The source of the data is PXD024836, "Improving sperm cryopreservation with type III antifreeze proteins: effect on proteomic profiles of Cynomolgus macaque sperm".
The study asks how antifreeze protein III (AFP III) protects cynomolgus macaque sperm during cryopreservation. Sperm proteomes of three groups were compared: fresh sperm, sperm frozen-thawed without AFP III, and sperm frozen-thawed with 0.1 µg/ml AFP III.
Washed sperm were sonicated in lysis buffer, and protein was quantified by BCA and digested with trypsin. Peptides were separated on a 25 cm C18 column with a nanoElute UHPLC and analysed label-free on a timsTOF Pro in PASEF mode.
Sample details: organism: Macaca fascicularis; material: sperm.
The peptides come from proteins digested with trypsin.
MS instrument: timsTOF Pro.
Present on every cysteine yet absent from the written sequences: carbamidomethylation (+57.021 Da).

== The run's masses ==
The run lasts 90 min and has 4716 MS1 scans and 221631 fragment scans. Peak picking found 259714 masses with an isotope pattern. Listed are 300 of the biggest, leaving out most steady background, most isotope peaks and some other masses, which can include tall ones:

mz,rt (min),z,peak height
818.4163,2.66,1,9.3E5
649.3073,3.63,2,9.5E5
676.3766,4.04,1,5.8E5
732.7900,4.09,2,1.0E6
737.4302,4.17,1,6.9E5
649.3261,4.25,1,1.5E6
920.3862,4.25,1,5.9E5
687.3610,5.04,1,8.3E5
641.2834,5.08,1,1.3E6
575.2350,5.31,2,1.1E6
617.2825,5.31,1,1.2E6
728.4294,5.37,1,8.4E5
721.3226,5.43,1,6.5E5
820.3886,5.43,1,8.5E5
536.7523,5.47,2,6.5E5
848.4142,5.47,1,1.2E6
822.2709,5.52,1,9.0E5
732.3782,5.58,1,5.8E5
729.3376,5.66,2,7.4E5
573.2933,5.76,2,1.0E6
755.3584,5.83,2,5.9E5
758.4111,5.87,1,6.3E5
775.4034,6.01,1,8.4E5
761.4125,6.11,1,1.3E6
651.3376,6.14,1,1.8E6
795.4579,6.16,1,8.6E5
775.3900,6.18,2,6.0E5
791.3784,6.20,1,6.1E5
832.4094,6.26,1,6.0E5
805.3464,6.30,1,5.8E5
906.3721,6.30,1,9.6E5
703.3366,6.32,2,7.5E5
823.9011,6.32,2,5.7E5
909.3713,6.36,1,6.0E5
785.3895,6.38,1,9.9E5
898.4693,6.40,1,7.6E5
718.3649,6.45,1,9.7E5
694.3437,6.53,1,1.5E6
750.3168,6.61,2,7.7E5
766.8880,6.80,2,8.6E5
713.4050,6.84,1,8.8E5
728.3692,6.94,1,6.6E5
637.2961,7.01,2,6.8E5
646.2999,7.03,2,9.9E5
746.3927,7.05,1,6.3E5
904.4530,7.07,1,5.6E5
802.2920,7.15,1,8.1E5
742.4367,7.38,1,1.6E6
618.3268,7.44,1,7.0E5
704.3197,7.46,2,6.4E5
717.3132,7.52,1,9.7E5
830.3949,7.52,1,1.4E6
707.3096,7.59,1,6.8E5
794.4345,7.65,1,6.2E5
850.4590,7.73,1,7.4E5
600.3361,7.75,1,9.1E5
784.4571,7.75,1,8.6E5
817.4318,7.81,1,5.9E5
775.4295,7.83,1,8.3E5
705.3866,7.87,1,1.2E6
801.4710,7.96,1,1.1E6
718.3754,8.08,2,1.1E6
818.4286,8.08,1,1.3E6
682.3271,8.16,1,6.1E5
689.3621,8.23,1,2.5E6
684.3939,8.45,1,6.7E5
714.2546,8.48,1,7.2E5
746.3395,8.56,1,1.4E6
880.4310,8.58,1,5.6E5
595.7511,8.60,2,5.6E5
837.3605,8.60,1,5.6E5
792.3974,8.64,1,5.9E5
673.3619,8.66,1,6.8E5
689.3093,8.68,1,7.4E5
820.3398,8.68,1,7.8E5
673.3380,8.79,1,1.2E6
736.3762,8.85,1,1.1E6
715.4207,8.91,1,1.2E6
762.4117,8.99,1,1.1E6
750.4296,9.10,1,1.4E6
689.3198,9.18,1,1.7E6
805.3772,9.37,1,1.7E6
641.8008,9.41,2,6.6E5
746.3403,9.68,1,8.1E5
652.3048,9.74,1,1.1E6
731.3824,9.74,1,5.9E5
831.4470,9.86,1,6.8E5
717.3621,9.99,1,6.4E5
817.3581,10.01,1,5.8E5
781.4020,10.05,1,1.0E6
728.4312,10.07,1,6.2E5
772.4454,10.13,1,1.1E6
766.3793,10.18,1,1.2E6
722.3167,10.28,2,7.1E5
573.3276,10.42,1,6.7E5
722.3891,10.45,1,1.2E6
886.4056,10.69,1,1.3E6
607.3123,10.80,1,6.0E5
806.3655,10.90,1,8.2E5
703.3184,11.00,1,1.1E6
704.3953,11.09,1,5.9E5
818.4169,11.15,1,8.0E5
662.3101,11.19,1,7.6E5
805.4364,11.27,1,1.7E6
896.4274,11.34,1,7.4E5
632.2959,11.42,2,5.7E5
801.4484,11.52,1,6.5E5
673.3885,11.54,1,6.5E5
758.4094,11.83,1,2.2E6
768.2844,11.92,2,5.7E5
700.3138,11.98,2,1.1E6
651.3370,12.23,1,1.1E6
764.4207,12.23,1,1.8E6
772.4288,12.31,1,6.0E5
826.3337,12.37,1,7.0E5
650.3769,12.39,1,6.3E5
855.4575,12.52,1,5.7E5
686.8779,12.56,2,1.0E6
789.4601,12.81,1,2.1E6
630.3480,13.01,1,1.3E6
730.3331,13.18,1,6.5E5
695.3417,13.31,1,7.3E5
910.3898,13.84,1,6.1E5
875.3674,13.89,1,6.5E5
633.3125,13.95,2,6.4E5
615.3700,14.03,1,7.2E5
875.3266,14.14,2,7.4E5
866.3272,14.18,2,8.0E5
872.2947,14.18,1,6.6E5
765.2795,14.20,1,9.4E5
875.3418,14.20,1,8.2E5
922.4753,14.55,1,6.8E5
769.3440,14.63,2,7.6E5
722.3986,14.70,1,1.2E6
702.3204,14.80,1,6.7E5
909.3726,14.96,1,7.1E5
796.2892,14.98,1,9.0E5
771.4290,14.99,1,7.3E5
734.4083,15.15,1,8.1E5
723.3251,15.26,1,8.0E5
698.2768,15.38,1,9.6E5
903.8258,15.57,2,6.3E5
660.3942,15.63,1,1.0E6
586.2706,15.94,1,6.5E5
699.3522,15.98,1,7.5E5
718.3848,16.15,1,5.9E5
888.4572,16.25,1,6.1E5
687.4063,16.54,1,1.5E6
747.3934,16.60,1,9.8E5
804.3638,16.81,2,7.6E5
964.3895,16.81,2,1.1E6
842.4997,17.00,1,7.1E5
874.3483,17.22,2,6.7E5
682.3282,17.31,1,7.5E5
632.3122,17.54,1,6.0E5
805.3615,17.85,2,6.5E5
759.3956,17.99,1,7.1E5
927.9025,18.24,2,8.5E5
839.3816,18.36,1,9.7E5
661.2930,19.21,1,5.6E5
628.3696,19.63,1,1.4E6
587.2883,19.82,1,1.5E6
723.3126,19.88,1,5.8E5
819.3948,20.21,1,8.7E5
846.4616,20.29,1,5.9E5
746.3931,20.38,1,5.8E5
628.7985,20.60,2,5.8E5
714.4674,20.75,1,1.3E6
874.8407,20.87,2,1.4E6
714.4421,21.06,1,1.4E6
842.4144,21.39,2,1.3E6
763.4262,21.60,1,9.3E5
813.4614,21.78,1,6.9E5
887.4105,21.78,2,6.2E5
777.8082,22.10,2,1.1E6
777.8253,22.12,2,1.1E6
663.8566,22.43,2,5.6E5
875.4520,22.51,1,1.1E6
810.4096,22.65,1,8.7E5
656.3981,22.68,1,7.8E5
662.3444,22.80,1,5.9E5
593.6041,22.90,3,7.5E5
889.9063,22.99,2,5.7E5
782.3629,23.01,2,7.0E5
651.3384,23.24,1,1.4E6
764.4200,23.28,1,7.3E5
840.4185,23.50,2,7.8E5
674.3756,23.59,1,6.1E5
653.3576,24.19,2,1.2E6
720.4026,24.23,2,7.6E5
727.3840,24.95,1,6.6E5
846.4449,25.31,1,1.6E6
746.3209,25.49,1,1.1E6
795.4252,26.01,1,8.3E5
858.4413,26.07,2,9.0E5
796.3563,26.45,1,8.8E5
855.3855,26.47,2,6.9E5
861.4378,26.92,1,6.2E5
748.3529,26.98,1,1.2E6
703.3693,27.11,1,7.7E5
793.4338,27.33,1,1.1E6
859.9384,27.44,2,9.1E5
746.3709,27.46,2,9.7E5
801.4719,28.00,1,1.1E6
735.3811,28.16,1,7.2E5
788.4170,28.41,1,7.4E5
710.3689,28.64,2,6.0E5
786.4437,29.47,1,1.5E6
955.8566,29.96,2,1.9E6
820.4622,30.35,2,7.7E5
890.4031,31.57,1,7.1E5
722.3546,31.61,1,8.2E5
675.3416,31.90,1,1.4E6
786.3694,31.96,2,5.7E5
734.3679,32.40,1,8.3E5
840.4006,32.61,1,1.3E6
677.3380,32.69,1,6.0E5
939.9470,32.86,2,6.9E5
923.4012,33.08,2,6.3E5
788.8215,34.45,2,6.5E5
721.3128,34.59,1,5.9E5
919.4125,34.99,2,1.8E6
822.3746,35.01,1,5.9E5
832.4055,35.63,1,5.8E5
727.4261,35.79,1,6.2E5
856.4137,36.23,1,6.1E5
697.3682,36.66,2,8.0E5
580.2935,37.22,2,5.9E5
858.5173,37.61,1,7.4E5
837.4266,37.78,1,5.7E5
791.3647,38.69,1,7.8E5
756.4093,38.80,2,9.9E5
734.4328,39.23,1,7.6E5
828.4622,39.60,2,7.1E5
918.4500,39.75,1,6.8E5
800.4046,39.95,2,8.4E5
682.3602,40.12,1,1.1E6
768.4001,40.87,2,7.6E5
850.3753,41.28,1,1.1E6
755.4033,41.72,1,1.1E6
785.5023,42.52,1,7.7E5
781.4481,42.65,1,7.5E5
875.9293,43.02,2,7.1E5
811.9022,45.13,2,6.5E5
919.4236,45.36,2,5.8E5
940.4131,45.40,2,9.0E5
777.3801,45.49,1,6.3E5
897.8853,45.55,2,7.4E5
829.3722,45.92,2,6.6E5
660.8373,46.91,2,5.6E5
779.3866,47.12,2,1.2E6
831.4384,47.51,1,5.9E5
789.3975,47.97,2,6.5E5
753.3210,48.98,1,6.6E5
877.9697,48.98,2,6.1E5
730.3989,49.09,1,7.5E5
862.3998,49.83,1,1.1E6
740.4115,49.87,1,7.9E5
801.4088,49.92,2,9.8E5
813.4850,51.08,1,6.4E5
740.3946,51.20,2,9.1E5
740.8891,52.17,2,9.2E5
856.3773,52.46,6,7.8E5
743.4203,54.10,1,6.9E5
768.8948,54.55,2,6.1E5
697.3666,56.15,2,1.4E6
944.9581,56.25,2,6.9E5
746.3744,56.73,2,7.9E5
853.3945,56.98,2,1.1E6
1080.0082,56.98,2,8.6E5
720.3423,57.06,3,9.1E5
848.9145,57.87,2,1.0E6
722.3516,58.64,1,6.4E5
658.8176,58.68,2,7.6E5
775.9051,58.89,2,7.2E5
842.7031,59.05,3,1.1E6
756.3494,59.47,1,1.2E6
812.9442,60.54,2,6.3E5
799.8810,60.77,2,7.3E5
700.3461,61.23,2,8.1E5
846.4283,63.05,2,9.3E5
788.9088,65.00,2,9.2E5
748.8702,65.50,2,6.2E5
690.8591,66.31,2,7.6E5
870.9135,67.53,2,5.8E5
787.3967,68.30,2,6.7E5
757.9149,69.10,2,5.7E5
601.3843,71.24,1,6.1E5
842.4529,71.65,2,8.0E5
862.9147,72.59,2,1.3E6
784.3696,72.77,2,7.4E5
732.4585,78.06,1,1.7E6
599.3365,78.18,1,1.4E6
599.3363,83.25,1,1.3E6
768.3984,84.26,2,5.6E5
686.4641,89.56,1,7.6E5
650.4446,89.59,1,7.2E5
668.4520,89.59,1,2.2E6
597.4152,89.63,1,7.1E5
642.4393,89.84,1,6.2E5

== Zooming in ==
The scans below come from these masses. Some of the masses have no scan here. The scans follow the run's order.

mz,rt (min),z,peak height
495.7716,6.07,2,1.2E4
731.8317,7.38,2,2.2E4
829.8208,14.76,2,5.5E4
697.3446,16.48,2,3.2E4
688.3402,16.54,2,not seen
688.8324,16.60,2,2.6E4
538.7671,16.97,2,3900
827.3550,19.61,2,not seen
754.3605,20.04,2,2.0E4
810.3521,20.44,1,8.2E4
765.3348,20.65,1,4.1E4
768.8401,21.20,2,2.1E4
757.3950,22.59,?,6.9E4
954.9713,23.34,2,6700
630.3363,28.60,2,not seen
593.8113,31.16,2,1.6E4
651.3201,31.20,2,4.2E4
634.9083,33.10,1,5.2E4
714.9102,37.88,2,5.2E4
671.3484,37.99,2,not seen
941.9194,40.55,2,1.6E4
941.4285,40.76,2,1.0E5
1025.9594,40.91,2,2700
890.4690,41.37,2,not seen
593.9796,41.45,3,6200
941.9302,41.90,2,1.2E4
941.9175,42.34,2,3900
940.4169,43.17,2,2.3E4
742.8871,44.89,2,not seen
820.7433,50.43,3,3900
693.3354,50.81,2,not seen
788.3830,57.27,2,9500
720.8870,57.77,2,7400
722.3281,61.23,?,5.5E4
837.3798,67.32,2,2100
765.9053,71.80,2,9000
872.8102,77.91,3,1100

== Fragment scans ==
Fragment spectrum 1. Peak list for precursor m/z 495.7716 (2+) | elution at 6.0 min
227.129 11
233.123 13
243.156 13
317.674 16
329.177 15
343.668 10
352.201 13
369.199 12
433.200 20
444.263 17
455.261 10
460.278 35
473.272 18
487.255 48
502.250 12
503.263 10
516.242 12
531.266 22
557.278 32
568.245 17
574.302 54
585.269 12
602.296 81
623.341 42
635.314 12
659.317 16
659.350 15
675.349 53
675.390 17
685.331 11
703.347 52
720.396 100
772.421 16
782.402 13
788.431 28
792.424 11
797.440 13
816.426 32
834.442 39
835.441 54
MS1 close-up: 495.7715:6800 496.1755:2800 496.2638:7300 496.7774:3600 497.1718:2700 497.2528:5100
Peak labels: 720.396: y6, 602.296: b5, 574.302: a5, 675.349: a6, 703.347: b6, 487.255: precursor-17^2, 623.341: y5, 834.442: y7, 460.278: y4, 816.426: b7, 788.431: a7, 531.266: b4, 433.200: int PYAT, 243.156: a2, 585.269: b5-17, 685.331: b6-18, 343.668: b6-17^2
Assignment: RNPYATLR
Confidence: 99%

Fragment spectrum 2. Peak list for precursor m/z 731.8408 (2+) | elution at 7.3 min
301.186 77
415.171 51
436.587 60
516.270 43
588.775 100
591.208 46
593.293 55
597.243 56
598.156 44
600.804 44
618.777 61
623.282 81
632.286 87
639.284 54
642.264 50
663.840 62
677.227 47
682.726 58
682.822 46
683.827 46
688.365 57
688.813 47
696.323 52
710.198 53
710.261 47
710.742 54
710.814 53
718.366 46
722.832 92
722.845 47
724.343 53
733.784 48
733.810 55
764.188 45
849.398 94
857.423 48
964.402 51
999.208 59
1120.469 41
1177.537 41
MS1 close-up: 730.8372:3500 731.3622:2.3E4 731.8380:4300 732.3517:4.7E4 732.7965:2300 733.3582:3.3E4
Peak labels: 588.775: y11^2, 849.398: y8, 632.286: y12^2, 623.282: y12-18^2, 301.186: y3, 597.243: b6-17, 696.323: y13^2, 722.845: precursor-18^2, 718.366: y7, 516.270: y5
Assignment: AQSPETMTTSQPGK
Confidence: 99%

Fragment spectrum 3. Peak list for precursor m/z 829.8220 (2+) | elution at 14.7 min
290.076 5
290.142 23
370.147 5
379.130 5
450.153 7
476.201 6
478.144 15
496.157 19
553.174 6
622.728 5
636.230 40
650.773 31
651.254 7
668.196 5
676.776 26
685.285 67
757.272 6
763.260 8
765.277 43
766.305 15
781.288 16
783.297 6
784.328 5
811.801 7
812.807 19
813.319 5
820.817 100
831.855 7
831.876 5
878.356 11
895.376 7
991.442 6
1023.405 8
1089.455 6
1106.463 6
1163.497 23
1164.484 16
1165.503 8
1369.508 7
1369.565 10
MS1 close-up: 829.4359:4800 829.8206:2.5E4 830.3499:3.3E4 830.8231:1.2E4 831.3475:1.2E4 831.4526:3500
Peak labels: -
Assignment: unknown

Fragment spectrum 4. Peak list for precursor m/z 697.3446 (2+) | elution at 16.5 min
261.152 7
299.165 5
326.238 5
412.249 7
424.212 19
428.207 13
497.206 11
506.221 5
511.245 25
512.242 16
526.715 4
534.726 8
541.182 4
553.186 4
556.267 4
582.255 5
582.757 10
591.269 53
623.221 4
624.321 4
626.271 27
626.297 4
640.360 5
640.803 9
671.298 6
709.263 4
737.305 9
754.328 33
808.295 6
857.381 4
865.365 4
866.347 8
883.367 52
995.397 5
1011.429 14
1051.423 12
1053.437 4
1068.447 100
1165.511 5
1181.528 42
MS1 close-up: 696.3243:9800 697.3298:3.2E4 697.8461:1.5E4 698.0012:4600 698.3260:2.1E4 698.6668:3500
Peak labels: 1068.447: y10, 591.269: y11^2, 883.367: y8, 1181.528: y11, 754.328: y7, 626.271: y6, 511.245: y5, 424.212: y4, 1011.429: y9, 428.207: int LGQE, 1051.423: y10-17, 497.206: y9-18^2, 582.757: y11-17^2, 640.803: y12^2, 737.305: y7-17, 534.726: y10^2, 866.347: y8-17, 261.152: y3, 506.221: y9^2, 299.165: int LGQ, 326.238: b3, 640.360: b6, 865.365: y8-18
Assignment: IVLGQEQDSYGGK
Confidence: 99%

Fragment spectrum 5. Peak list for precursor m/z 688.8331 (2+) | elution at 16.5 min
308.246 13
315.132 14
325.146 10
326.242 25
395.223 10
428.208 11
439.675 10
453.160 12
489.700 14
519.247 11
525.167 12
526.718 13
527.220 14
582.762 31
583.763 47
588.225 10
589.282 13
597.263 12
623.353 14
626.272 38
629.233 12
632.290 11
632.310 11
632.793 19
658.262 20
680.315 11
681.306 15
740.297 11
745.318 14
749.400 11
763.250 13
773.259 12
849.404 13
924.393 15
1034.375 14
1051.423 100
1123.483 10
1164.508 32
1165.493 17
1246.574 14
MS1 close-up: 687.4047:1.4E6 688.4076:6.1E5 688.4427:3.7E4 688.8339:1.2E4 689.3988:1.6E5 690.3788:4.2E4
Peak labels: 1051.423: y10, 626.272: y6, 1164.508: y11, 582.762: y11^2, 326.242: b3, 428.208: int LGQE, 680.315: precursor-17^2, 632.290: y12^2
Assignment: IVLGQEQ(-17.03)DSYGGK
Confidence: 20%
Close rivals: IVLGQ(-17.03)EQDSYGGK (prob. 20%)

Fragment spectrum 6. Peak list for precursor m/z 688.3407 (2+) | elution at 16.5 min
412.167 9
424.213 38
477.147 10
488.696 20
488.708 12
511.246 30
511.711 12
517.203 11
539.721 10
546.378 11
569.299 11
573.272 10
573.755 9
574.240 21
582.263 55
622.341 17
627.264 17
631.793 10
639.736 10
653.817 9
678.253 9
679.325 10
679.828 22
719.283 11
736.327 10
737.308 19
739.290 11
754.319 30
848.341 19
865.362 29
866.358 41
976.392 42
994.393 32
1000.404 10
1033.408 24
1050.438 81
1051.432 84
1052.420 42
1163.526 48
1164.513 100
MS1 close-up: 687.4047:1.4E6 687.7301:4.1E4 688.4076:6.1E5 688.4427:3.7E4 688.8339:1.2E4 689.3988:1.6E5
Against scan 4, this peptide measures about 18.01 Da lighter. Shared peaks include scan 4's y4, y5 and y7. Moved by the same mass, divided by the ion's charge: that scan's b6 to 622.341, y8 to 865.362, y10 to 1050.438, y11 to 1163.526, y11^2 to 582.263.
Peak labels: 1050.438: y10, 582.263: y11^2, 1163.526: y11, 976.392: y9-17, 424.213: y4, 754.319: y7, 511.246: y5, 865.362: y8, 1033.408: y10-17, 679.828: precursor-17^2, 488.696: y9-17^2, 737.308: y7-17, 848.341: y8-17, 622.341: b6, 517.203: y10-17^2, 736.327: y7-18, 631.793: y12^2, 679.325: precursor-18^2, 573.755: y11-17^2
Assignment: IVLGQE(-18.01)QDSYGGK
Confidence: 85%

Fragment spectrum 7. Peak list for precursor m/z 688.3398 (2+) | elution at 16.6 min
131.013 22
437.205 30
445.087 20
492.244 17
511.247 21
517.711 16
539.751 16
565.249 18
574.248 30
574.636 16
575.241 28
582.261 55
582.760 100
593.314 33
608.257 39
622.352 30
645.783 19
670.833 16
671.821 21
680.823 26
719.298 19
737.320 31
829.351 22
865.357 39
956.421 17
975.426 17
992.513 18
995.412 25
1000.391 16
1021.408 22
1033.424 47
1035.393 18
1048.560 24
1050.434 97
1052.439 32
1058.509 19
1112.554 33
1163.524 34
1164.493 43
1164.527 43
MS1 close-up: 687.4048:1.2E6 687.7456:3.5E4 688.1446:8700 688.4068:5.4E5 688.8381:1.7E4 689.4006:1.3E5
Peak labels: 1050.434: y10, 582.261: y11^2, 1033.424: y10-17, 1164.527: y11 M+1, 865.357: y8, 608.257: y6, 1163.524: y11, 622.352: b6-18, 511.247: y5, 719.298: y7-17
Assignment: IVLGQEQD(-18.01)SYGGK
Confidence: 35%

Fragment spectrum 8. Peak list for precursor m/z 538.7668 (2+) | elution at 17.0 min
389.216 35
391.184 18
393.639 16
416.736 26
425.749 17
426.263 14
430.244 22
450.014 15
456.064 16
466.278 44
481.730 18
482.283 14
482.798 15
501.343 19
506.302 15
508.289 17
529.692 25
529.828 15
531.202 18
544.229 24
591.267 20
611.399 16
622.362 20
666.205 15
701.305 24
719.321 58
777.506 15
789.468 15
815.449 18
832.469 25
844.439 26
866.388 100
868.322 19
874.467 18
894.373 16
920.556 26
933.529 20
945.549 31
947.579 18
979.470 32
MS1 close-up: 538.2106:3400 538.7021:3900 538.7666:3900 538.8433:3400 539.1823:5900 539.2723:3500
Peak labels: 866.388: y7, 719.321: y6, 389.216: int LFQ, 979.470: y8, 591.267: y5, 481.730: y8-17^2
Assignment: PLFQAETDR
Confidence: 98%

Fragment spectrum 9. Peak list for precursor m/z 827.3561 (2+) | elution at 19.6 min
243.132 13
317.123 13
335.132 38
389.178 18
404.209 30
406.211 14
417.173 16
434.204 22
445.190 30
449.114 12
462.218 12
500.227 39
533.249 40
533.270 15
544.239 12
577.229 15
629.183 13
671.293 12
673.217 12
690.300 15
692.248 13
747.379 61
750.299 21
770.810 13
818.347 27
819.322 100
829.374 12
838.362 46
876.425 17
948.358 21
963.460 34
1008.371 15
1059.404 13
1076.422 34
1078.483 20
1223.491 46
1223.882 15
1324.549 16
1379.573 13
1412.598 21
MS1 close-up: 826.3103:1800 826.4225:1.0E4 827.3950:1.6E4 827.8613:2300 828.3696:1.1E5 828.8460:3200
Peak labels: 747.379: y6, 533.249: y4, 500.227: int LEEQ, 963.460: y8, 445.190: b4, 404.209: y3, 818.347: precursor-18^2, 1078.483: y9, 876.425: y7, 1324.549: y11, 1008.371: b9, 770.810: y13^2, 1379.573: b12, 243.132: b2
Assignment: LESDMDSETLEEQK
Confidence: 99%

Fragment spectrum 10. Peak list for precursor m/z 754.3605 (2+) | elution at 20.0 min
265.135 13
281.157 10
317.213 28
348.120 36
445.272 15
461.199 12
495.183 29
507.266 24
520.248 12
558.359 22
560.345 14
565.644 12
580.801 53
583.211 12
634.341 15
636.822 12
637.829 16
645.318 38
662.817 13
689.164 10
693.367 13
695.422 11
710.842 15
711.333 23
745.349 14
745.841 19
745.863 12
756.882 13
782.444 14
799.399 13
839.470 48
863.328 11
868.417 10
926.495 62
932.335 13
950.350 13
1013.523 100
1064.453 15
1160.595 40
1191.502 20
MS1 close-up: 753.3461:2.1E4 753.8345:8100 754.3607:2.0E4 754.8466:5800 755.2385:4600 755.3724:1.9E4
Peak labels: 1013.523: y10, 926.495: y9, 580.801: y11^2, 839.470: y8, 1160.595: y11, 645.318: y12^2, 348.120: b3, 495.183: b4, 317.213: y3, 507.266: y10^2, 558.359: y5, 1191.502: b11, 745.841: precursor-17^2, 710.842: y13^2, 445.272: y4, 745.349: precursor-18^2, 782.444: y7, 950.350: b9, 932.335: b9-18, 695.422: y6
Assignment: SMEFSSGSHLQGIK
Confidence: 99%

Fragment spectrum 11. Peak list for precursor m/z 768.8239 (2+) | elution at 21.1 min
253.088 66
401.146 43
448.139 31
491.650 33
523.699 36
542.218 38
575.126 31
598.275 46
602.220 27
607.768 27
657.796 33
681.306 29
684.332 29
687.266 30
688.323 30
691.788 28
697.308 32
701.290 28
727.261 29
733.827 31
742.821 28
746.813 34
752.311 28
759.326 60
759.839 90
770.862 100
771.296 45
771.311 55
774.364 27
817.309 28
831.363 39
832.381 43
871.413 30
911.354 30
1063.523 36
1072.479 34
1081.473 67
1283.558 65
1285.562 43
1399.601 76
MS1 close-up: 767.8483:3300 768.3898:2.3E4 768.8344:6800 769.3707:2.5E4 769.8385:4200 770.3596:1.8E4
Peak labels: 1081.473: y8, 1283.558: y10, 759.326: precursor-18^2, 542.218: b5, 687.266: b6-18
Assignment: HDTTSYSFYMQR as its M+1 isotope
Confidence: 75%

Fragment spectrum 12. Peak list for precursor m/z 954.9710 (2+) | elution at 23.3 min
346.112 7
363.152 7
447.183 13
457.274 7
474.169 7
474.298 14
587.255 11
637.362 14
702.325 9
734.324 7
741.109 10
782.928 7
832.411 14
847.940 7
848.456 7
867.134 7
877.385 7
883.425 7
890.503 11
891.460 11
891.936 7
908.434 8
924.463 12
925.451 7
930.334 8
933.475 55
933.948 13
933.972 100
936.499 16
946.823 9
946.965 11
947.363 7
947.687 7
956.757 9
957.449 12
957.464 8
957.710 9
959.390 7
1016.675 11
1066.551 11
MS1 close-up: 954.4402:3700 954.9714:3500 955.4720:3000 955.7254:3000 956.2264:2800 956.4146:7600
Peak labels: 936.499: y8, 474.298: y4, 637.362: y5, 457.274: y4-17
Assignment: SEEQLKEEGIEYKVGK(+43.01)
Confidence: 30%
Close rivals: SEEQLKEEGIEYK(+43.01)VGK (prob. 10%)

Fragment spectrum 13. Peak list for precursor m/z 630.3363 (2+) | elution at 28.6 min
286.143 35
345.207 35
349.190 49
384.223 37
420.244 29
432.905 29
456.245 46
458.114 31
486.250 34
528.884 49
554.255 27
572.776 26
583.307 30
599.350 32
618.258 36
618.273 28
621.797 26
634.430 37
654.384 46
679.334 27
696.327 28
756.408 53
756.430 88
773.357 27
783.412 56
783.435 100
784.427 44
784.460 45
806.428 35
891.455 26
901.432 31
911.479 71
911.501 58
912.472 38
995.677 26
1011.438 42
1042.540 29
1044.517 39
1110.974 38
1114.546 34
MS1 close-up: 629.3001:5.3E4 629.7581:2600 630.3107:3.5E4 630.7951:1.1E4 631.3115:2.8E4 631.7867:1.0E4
Peak labels: 783.435: b7, 911.501: b8, 349.190: y3, 456.245: b8^2, 654.384: b6, 1042.540: b9
Assignment: IRPSSLEQMAK
Confidence: 45%

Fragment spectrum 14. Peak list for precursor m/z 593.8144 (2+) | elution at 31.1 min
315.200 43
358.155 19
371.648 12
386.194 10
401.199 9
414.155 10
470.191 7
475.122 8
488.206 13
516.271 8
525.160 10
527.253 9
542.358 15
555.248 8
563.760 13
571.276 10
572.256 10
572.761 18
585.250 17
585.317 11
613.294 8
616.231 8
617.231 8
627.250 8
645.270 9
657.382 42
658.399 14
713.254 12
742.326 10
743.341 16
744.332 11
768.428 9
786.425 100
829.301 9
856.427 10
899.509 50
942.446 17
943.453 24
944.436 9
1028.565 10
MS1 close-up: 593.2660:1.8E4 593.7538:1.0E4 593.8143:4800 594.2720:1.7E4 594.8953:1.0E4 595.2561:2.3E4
Peak labels: 786.425: y7, 899.509: y8, 315.200: y3, 657.382: y6, 358.155: int IED, 542.358: y5, 744.332: b7, 401.199: b4, 645.270: b6, 627.250: b6-18
Assignment: SAEIEDVKPAK
Confidence: 99%

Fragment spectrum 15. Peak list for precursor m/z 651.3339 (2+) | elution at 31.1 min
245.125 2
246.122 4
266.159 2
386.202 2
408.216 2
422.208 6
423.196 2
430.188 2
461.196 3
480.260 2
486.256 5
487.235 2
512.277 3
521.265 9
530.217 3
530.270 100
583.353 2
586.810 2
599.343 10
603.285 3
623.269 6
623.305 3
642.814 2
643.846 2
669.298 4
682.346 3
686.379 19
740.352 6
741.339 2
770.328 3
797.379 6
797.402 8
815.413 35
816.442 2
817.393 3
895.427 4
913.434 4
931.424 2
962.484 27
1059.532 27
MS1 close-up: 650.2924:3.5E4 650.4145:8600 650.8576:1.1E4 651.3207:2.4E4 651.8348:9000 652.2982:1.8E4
Peak labels: 530.270: y9^2, 815.413: y7, 1059.532: y9, 962.484: y8, 686.379: y6, 599.343: y5, 521.265: y9-18^2, 797.402: y7-18, 486.256: y4, 461.196: int PFES, 586.810: y10^2, 408.216: y7^2, 642.814: precursor-17^2, 245.125: int PF, 266.159: y2-18
Assignment: EIPFESLTTHK
Confidence: 99%

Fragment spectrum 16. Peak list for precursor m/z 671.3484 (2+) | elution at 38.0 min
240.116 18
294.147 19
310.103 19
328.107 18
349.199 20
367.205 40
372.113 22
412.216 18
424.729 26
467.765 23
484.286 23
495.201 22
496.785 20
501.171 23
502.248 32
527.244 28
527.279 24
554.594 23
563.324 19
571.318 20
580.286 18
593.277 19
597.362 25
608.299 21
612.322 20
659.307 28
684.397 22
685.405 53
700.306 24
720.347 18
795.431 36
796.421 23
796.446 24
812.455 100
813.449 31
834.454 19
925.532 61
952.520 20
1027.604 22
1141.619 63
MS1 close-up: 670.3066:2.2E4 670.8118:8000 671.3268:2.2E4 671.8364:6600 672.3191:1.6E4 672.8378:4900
Peak labels: 812.455: y7, 1141.619: y10, 925.532: y8, 367.205: y3-18, 795.431: y7-17, 597.362: y5, 484.286: y4, 684.397: y6, 571.318: y10^2
Assignment: AEDTLQSLVHTK
Confidence: 99%

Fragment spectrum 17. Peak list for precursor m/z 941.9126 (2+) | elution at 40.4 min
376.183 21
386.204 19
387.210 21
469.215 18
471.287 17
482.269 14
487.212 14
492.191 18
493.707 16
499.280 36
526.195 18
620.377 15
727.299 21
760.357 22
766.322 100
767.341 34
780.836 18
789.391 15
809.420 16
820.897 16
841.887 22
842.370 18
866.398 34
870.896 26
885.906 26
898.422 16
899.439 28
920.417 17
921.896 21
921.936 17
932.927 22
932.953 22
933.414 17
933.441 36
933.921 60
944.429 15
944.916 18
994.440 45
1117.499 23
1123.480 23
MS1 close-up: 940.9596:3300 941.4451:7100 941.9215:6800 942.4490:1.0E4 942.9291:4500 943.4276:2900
Peak labels: -
Assignment: not identified

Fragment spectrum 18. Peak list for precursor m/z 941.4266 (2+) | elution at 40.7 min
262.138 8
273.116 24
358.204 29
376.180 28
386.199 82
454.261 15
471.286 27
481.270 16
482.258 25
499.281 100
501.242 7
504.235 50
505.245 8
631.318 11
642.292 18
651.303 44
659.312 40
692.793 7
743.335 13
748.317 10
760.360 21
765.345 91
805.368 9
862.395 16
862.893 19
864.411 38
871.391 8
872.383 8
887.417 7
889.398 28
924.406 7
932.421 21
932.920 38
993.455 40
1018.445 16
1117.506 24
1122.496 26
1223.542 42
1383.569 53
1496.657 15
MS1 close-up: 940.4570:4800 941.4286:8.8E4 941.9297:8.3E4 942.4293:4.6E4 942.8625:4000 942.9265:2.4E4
Peak labels: 499.281: b5, 765.345: y6, 386.199: b4, 1383.569: y11, 504.235: y4, 651.303: y5, 1223.542: y10, 993.455: y8, 659.312: b6, 864.411: y7, 932.920: precursor-17^2, 358.204: a4, 889.398: b8, 376.180: y3, 471.286: a5, 1122.496: y9, 482.258: b5-17, 273.116: b3, 1117.506: b10, 932.421: precursor-18^2, 760.360: b7, 862.893: y14^2 M+1, 642.292: b6-17, 1018.445: b9, 481.270: b5-18, 862.395: y14^2, 1496.657: y12, 743.335: b7-17, 631.318: a6, 748.317: y6-17, 805.368: y13^2, 872.383: b8-17, 262.138: y2, 871.391: b8-18, 501.242: int NLLC
Assignment: SANLLCTEEVNFQNDK
Confidence: 99%

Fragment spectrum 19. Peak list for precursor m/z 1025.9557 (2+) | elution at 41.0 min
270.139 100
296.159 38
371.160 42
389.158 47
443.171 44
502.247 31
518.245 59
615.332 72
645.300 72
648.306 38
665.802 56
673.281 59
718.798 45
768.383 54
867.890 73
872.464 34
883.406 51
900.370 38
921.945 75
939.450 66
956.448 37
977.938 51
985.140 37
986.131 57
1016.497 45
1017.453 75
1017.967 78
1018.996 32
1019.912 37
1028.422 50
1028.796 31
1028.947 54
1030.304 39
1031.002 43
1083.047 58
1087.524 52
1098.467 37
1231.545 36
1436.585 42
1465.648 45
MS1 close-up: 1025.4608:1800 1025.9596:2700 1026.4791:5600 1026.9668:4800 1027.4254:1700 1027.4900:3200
Peak labels: -
Assignment: no peptide assigned

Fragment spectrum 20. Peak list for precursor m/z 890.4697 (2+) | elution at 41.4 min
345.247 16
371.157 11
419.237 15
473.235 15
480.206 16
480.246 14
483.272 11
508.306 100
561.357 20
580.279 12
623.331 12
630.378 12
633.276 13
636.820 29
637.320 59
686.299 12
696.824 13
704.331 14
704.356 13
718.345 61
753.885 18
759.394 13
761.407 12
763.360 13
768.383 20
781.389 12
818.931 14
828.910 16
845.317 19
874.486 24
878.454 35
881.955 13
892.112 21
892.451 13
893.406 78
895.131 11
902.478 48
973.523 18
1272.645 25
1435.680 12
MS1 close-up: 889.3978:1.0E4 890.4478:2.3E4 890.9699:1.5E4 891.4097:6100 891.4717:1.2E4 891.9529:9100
Peak labels: 508.306: y4, 718.345: b12^2, 902.478: b7, 878.454: y8, 636.820: b11^2, 1272.645: b11, 874.486: a7, 973.523: y9-18, 345.247: y3, 419.237: b3, 881.955: precursor-17^2, 759.394: y13^2, 623.331: y5, 1435.680: b12, 781.389: y7
Assignment: YVRPICLPGTDYVVK
Confidence: 90%

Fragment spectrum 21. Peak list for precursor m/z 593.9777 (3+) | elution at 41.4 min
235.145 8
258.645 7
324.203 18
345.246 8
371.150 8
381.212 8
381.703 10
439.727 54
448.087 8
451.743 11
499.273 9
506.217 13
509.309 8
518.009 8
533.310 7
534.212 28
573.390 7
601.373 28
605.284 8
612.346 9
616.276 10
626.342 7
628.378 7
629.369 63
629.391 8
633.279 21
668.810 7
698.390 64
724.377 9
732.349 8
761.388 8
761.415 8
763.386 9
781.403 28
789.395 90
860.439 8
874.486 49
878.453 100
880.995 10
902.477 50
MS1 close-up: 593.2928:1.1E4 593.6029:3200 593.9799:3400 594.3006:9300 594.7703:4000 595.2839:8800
Same neutral mass as scan 20, in a different charge state and at about the same time. Shared peaks include scan 20's b7, y3, y7 and y8.
Peak labels: 878.453: y8, 789.395: b6, 629.369: b5, 439.727: y8^2, 902.477: b7, 874.486: a7, 601.373: a5, 781.403: y7, 534.212: int PGTDY, 633.279: int PGTDYV, 451.743: b7^2, 612.346: b5-17, 724.377: y6, 763.386: y7-18, 371.150: int PGTD, 345.246: y3, 860.439: y8-18, 258.645: b4^2
Assignment: YVRPICLPGTDYVVK
Confidence: 99%

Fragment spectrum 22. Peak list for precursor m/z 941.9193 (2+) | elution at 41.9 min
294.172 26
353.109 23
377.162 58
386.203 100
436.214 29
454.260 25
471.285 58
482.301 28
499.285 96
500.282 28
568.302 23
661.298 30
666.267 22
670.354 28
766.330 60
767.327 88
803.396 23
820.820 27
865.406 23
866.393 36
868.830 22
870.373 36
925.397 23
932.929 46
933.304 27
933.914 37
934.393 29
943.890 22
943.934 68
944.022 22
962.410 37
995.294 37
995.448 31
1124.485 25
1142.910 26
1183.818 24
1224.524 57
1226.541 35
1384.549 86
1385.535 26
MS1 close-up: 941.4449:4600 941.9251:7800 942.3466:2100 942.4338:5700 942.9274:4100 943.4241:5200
Relative to scan 18, this peptide measures about 0.99 Da heavier. Recurring here: scan 18's b4 and b5. Shifted by that mass: scan 18's y3 to 377.162, y6 to 766.330, y7 to 865.406, y10 to 1224.524, y11 to 1384.549.
Peak labels: 386.203: b4, 499.285: b5, 1384.549: y11, 766.330: y6, 377.162: y3, 471.285: a5, 1224.524: y10, 932.929: precursor-18^2, 865.406: y7
Assignment: SANLLCTEEVNFQN(+0.98)DK
Confidence: 50%
Close rivals: SANLLCTEEVN(+0.98)FQNDK (prob. 5%)

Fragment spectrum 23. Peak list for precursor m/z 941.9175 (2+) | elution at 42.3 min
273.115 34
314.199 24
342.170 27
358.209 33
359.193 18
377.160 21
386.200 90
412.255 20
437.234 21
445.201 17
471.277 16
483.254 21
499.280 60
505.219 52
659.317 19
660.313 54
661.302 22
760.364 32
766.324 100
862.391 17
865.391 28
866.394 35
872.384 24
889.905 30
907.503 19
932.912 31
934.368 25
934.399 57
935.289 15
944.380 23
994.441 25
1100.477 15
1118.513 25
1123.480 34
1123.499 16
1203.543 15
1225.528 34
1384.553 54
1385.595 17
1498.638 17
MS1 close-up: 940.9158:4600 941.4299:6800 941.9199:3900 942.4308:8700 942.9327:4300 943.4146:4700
Relative to scan 18, the neutral mass is about 0.98 Da heavier. Shared peaks include scan 18's b3, b4, b5, b6 and b7. Shifted by that mass: that scan's y3 to 377.160, y4 to 505.219, y6 to 766.324, y7 to 865.391, y8 to 994.441.
Peak labels: 766.324: y6, 386.200: b4, 499.280: b5, 1384.553: y11, 505.219: y4, 273.115: b3, 760.364: b7, 932.912: precursor-18^2, 889.905: y15-17^2, 865.391: y7, 994.441: y8, 872.384: b8-17, 377.160: y3, 659.317: b6, 1123.499: y9, 1100.477: b10-17
Assignment: SANLLCTEEVNFQN(+0.98)DK
Confidence: 80%
Close rivals: SANLLCTEEVNFQ(+0.98)NDK (prob. 5%)

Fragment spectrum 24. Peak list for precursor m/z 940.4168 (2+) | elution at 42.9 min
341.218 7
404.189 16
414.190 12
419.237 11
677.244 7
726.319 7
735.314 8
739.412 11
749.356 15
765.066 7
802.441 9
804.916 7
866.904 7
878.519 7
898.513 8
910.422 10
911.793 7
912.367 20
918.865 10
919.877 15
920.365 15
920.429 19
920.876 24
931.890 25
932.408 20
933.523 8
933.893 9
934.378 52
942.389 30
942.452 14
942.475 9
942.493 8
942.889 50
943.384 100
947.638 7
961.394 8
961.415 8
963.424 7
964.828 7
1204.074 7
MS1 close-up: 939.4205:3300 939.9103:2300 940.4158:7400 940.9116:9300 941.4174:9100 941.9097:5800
Peak labels: 414.190: b4
Assignment: TQSPQNCSIIQEMGMR
Confidence: 40%
Close rivals: KNPVYDPQAMELESEE as its M+1 isotope (prob. 15%)

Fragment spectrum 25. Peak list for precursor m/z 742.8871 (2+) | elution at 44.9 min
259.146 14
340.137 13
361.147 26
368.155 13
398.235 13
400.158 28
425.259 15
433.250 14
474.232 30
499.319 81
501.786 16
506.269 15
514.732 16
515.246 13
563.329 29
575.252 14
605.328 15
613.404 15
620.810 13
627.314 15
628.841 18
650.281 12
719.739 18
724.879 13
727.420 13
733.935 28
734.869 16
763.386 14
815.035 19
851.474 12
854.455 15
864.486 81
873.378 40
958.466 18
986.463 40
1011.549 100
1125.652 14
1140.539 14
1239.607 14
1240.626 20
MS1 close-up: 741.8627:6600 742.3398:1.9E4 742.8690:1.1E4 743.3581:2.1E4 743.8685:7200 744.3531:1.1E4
Peak labels: 1011.549: y9, 499.319: y5, 864.486: y8, 986.463: b9, 873.378: b8, 474.232: b5, 400.158: int FHD, 361.147: b4, 958.466: a9, 506.269: y9^2, 1140.539: b11, 1239.607: b12, 727.420: y7
Assignment: GTAMIFHDIPGVVK
Confidence: 99%

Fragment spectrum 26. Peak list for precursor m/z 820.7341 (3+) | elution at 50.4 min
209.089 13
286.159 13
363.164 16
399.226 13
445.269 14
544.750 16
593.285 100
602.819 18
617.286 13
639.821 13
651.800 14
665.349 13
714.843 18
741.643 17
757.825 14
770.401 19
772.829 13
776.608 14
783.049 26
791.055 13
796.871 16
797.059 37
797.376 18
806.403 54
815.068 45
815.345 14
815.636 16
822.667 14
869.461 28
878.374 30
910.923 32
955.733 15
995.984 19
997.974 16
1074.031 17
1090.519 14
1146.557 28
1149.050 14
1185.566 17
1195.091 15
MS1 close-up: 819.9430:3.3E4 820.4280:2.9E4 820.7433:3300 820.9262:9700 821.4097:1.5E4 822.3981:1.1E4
Peak labels: 593.285: y10^2, 815.068: precursor-17^3, 797.059: y20^3, 878.374: y7, 869.461: b8, 1146.557: y19^2, 995.984: y16^2, 770.401: b7, 714.843: y12^2, 1185.566: y10, 544.750: y9^2, 1195.091: y20^2, 1149.050: b20-17^2
Assignment: APTSIK(+43.01)EVYKDPPLCAWEANK
Confidence: 30%

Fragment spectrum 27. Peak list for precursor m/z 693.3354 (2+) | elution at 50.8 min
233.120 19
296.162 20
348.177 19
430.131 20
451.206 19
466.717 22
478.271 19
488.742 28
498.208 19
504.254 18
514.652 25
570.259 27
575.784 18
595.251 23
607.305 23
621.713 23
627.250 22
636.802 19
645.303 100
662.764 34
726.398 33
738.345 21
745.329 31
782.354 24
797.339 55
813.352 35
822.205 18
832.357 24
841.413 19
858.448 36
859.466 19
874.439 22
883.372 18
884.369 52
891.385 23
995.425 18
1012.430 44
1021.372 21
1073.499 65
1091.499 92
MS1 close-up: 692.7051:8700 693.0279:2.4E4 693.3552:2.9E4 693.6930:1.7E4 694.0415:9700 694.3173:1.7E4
Peak labels: 1091.499: b9, 1073.499: b9-18, 797.339: y6, 884.369: y7, 1012.430: y8, 726.398: b6, 498.208: y8-17^2, 636.802: y10^2, 841.413: b7
Assignment: LFLQSHDYSLY
Confidence: 99%

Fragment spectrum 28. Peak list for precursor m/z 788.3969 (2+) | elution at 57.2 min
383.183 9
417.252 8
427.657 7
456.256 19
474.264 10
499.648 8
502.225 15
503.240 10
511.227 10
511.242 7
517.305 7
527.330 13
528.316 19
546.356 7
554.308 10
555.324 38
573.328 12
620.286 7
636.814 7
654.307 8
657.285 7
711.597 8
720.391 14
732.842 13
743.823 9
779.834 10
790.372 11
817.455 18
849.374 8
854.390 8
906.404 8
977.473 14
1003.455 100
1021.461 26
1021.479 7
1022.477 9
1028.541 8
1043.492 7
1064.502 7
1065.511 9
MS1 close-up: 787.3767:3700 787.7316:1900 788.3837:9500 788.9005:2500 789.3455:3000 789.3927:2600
Peak labels: -
Assignment: unassigned

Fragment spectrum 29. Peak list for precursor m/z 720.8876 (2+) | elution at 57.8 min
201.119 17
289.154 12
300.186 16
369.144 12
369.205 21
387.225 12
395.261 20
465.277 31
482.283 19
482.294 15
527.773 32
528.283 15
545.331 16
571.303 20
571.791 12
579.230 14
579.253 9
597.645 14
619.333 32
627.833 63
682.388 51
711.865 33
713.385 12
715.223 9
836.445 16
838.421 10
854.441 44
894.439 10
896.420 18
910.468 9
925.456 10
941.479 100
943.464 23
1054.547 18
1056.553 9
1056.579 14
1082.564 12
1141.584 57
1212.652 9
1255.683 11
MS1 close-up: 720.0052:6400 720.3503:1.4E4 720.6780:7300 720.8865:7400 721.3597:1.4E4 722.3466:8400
Peak labels: 941.479: y9, 627.833: y12^2, 1141.584: y11, 682.388: y6, 854.441: y8, 711.865: precursor-18^2, 527.773: y10^2, 619.333: y12-17^2, 369.205: b4-18, 571.303: y11^2, 1054.547: y10, 896.420: b9, 201.119: int IS, 300.186: b3, 836.445: y8-18, 545.331: y5, 482.294: b5-18, 387.225: b4
Assignment: SVISLSGDHSIIGR
Confidence: 99%

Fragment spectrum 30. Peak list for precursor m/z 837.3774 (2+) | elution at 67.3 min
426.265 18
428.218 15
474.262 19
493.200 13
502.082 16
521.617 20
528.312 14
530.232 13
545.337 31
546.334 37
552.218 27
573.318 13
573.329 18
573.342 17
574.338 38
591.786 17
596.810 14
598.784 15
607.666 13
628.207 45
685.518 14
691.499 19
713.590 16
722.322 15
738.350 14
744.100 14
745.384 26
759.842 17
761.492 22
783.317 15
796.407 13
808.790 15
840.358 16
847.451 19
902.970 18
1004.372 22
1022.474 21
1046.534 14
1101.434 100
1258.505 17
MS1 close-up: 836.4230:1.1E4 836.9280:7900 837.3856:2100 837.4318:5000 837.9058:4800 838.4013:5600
Peak labels: 1101.434: y10, 628.207: y5, 545.337: a6, 1004.372: y9, 474.262: b5, 573.342: b6, 1046.534: b11, 530.232: y5-98
Assignment: GVLFGVPGAFTPGCS(+79.97)K
Confidence: 55%

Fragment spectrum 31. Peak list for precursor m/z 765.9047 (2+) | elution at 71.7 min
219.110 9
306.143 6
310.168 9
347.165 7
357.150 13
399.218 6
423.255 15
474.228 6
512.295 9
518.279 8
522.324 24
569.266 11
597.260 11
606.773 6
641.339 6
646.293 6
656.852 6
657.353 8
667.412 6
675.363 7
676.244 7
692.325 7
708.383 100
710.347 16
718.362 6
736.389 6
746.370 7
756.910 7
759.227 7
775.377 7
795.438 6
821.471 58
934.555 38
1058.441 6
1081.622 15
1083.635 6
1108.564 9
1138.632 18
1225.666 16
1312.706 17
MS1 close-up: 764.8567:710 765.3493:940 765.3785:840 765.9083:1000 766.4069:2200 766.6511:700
Peak labels: 708.383: y6, 821.471: y7, 934.555: y8, 522.324: y4, 1138.632: y10, 1312.706: y12, 1225.666: y11, 710.347: b7, 1081.622: y9, 423.255: y3, 569.266: a6, 597.260: b6, 310.168: y2, 1108.564: b11, 219.110: b2, 657.353: y12^2 M+1, 692.325: b7-18, 756.910: precursor-18^2, 306.143: b3, 656.852: y12^2, 399.218: int LGEV
Assignment: AFSSGFLLGEVLYK
Confidence: 99%

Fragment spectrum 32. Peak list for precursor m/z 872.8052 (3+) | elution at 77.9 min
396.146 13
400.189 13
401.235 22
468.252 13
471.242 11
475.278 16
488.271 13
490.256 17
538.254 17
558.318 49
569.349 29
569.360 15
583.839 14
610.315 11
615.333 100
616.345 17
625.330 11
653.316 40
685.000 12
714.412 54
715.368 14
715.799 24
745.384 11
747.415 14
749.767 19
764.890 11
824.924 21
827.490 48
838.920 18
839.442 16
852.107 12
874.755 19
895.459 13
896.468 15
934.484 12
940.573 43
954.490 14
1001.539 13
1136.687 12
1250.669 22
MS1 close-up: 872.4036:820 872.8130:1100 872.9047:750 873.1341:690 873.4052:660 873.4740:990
Peak labels: 615.333: y7, 714.412: y8, 558.318: y6, 827.490: y9, 940.573: y10, 653.316: b5, 401.235: int LVST, 954.490: b8, 1136.687: y12, 625.330: a5
Assignment: YNYLVSTLVANQNPVLLVGPVGTGK
Confidence: 90%

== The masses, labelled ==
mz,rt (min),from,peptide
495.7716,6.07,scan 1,RNPYATLR
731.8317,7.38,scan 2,AQSPETMTTSQPGK
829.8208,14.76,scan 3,not assigned
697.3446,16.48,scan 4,IVLGQEQDSYGGK
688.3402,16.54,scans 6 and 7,IVLGQE(-18.01)QDSYGGK
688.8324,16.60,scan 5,IVLGQEQ(-17.03)DSYGGK (only a guess)
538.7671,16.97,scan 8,PLFQAETDR
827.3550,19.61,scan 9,LESDMDSETLEEQK
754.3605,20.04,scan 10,SMEFSSGSHLQGIK
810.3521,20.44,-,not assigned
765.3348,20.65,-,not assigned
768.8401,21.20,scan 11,HDTTSYSFYMQR as its M+1 isotope (uncertain)
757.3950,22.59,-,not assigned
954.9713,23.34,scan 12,SEEQLKEEGIEYKVGK(+43.01) (only a guess)
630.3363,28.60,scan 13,IRPSSLEQMAK (only a guess)
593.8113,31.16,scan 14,SAEIEDVKPAK
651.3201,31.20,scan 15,EIPFESLTTHK
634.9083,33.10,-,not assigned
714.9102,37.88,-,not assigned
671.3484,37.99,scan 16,AEDTLQSLVHTK
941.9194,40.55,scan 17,not assigned
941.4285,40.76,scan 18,SANLLCTEEVNFQNDK
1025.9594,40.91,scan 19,not assigned
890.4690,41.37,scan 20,YVRPICLPGTDYVVK
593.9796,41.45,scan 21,YVRPICLPGTDYVVK
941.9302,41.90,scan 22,SANLLCTEEVNFQN(+0.98)DK (uncertain)
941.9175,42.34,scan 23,SANLLCTEEVNFQN(+0.98)DK (site uncertain)
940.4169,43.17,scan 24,TQSPQNCSIIQEMGMR (only a guess)
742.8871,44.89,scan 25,GTAMIFHDIPGVVK
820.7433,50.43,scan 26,APTSIK(+43.01)EVYKDPPLCAWEANK (only a guess)
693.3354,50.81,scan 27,LFLQSHDYSLY
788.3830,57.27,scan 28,not assigned
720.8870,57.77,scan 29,SVISLSGDHSIIGR
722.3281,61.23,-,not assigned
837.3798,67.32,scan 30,GVLFGVPGAFTPGCS(+79.97)K (uncertain)
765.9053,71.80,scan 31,AFSSGFLLGEVLYK
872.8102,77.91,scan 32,YNYLVSTLVANQNPVLLVGPVGTGK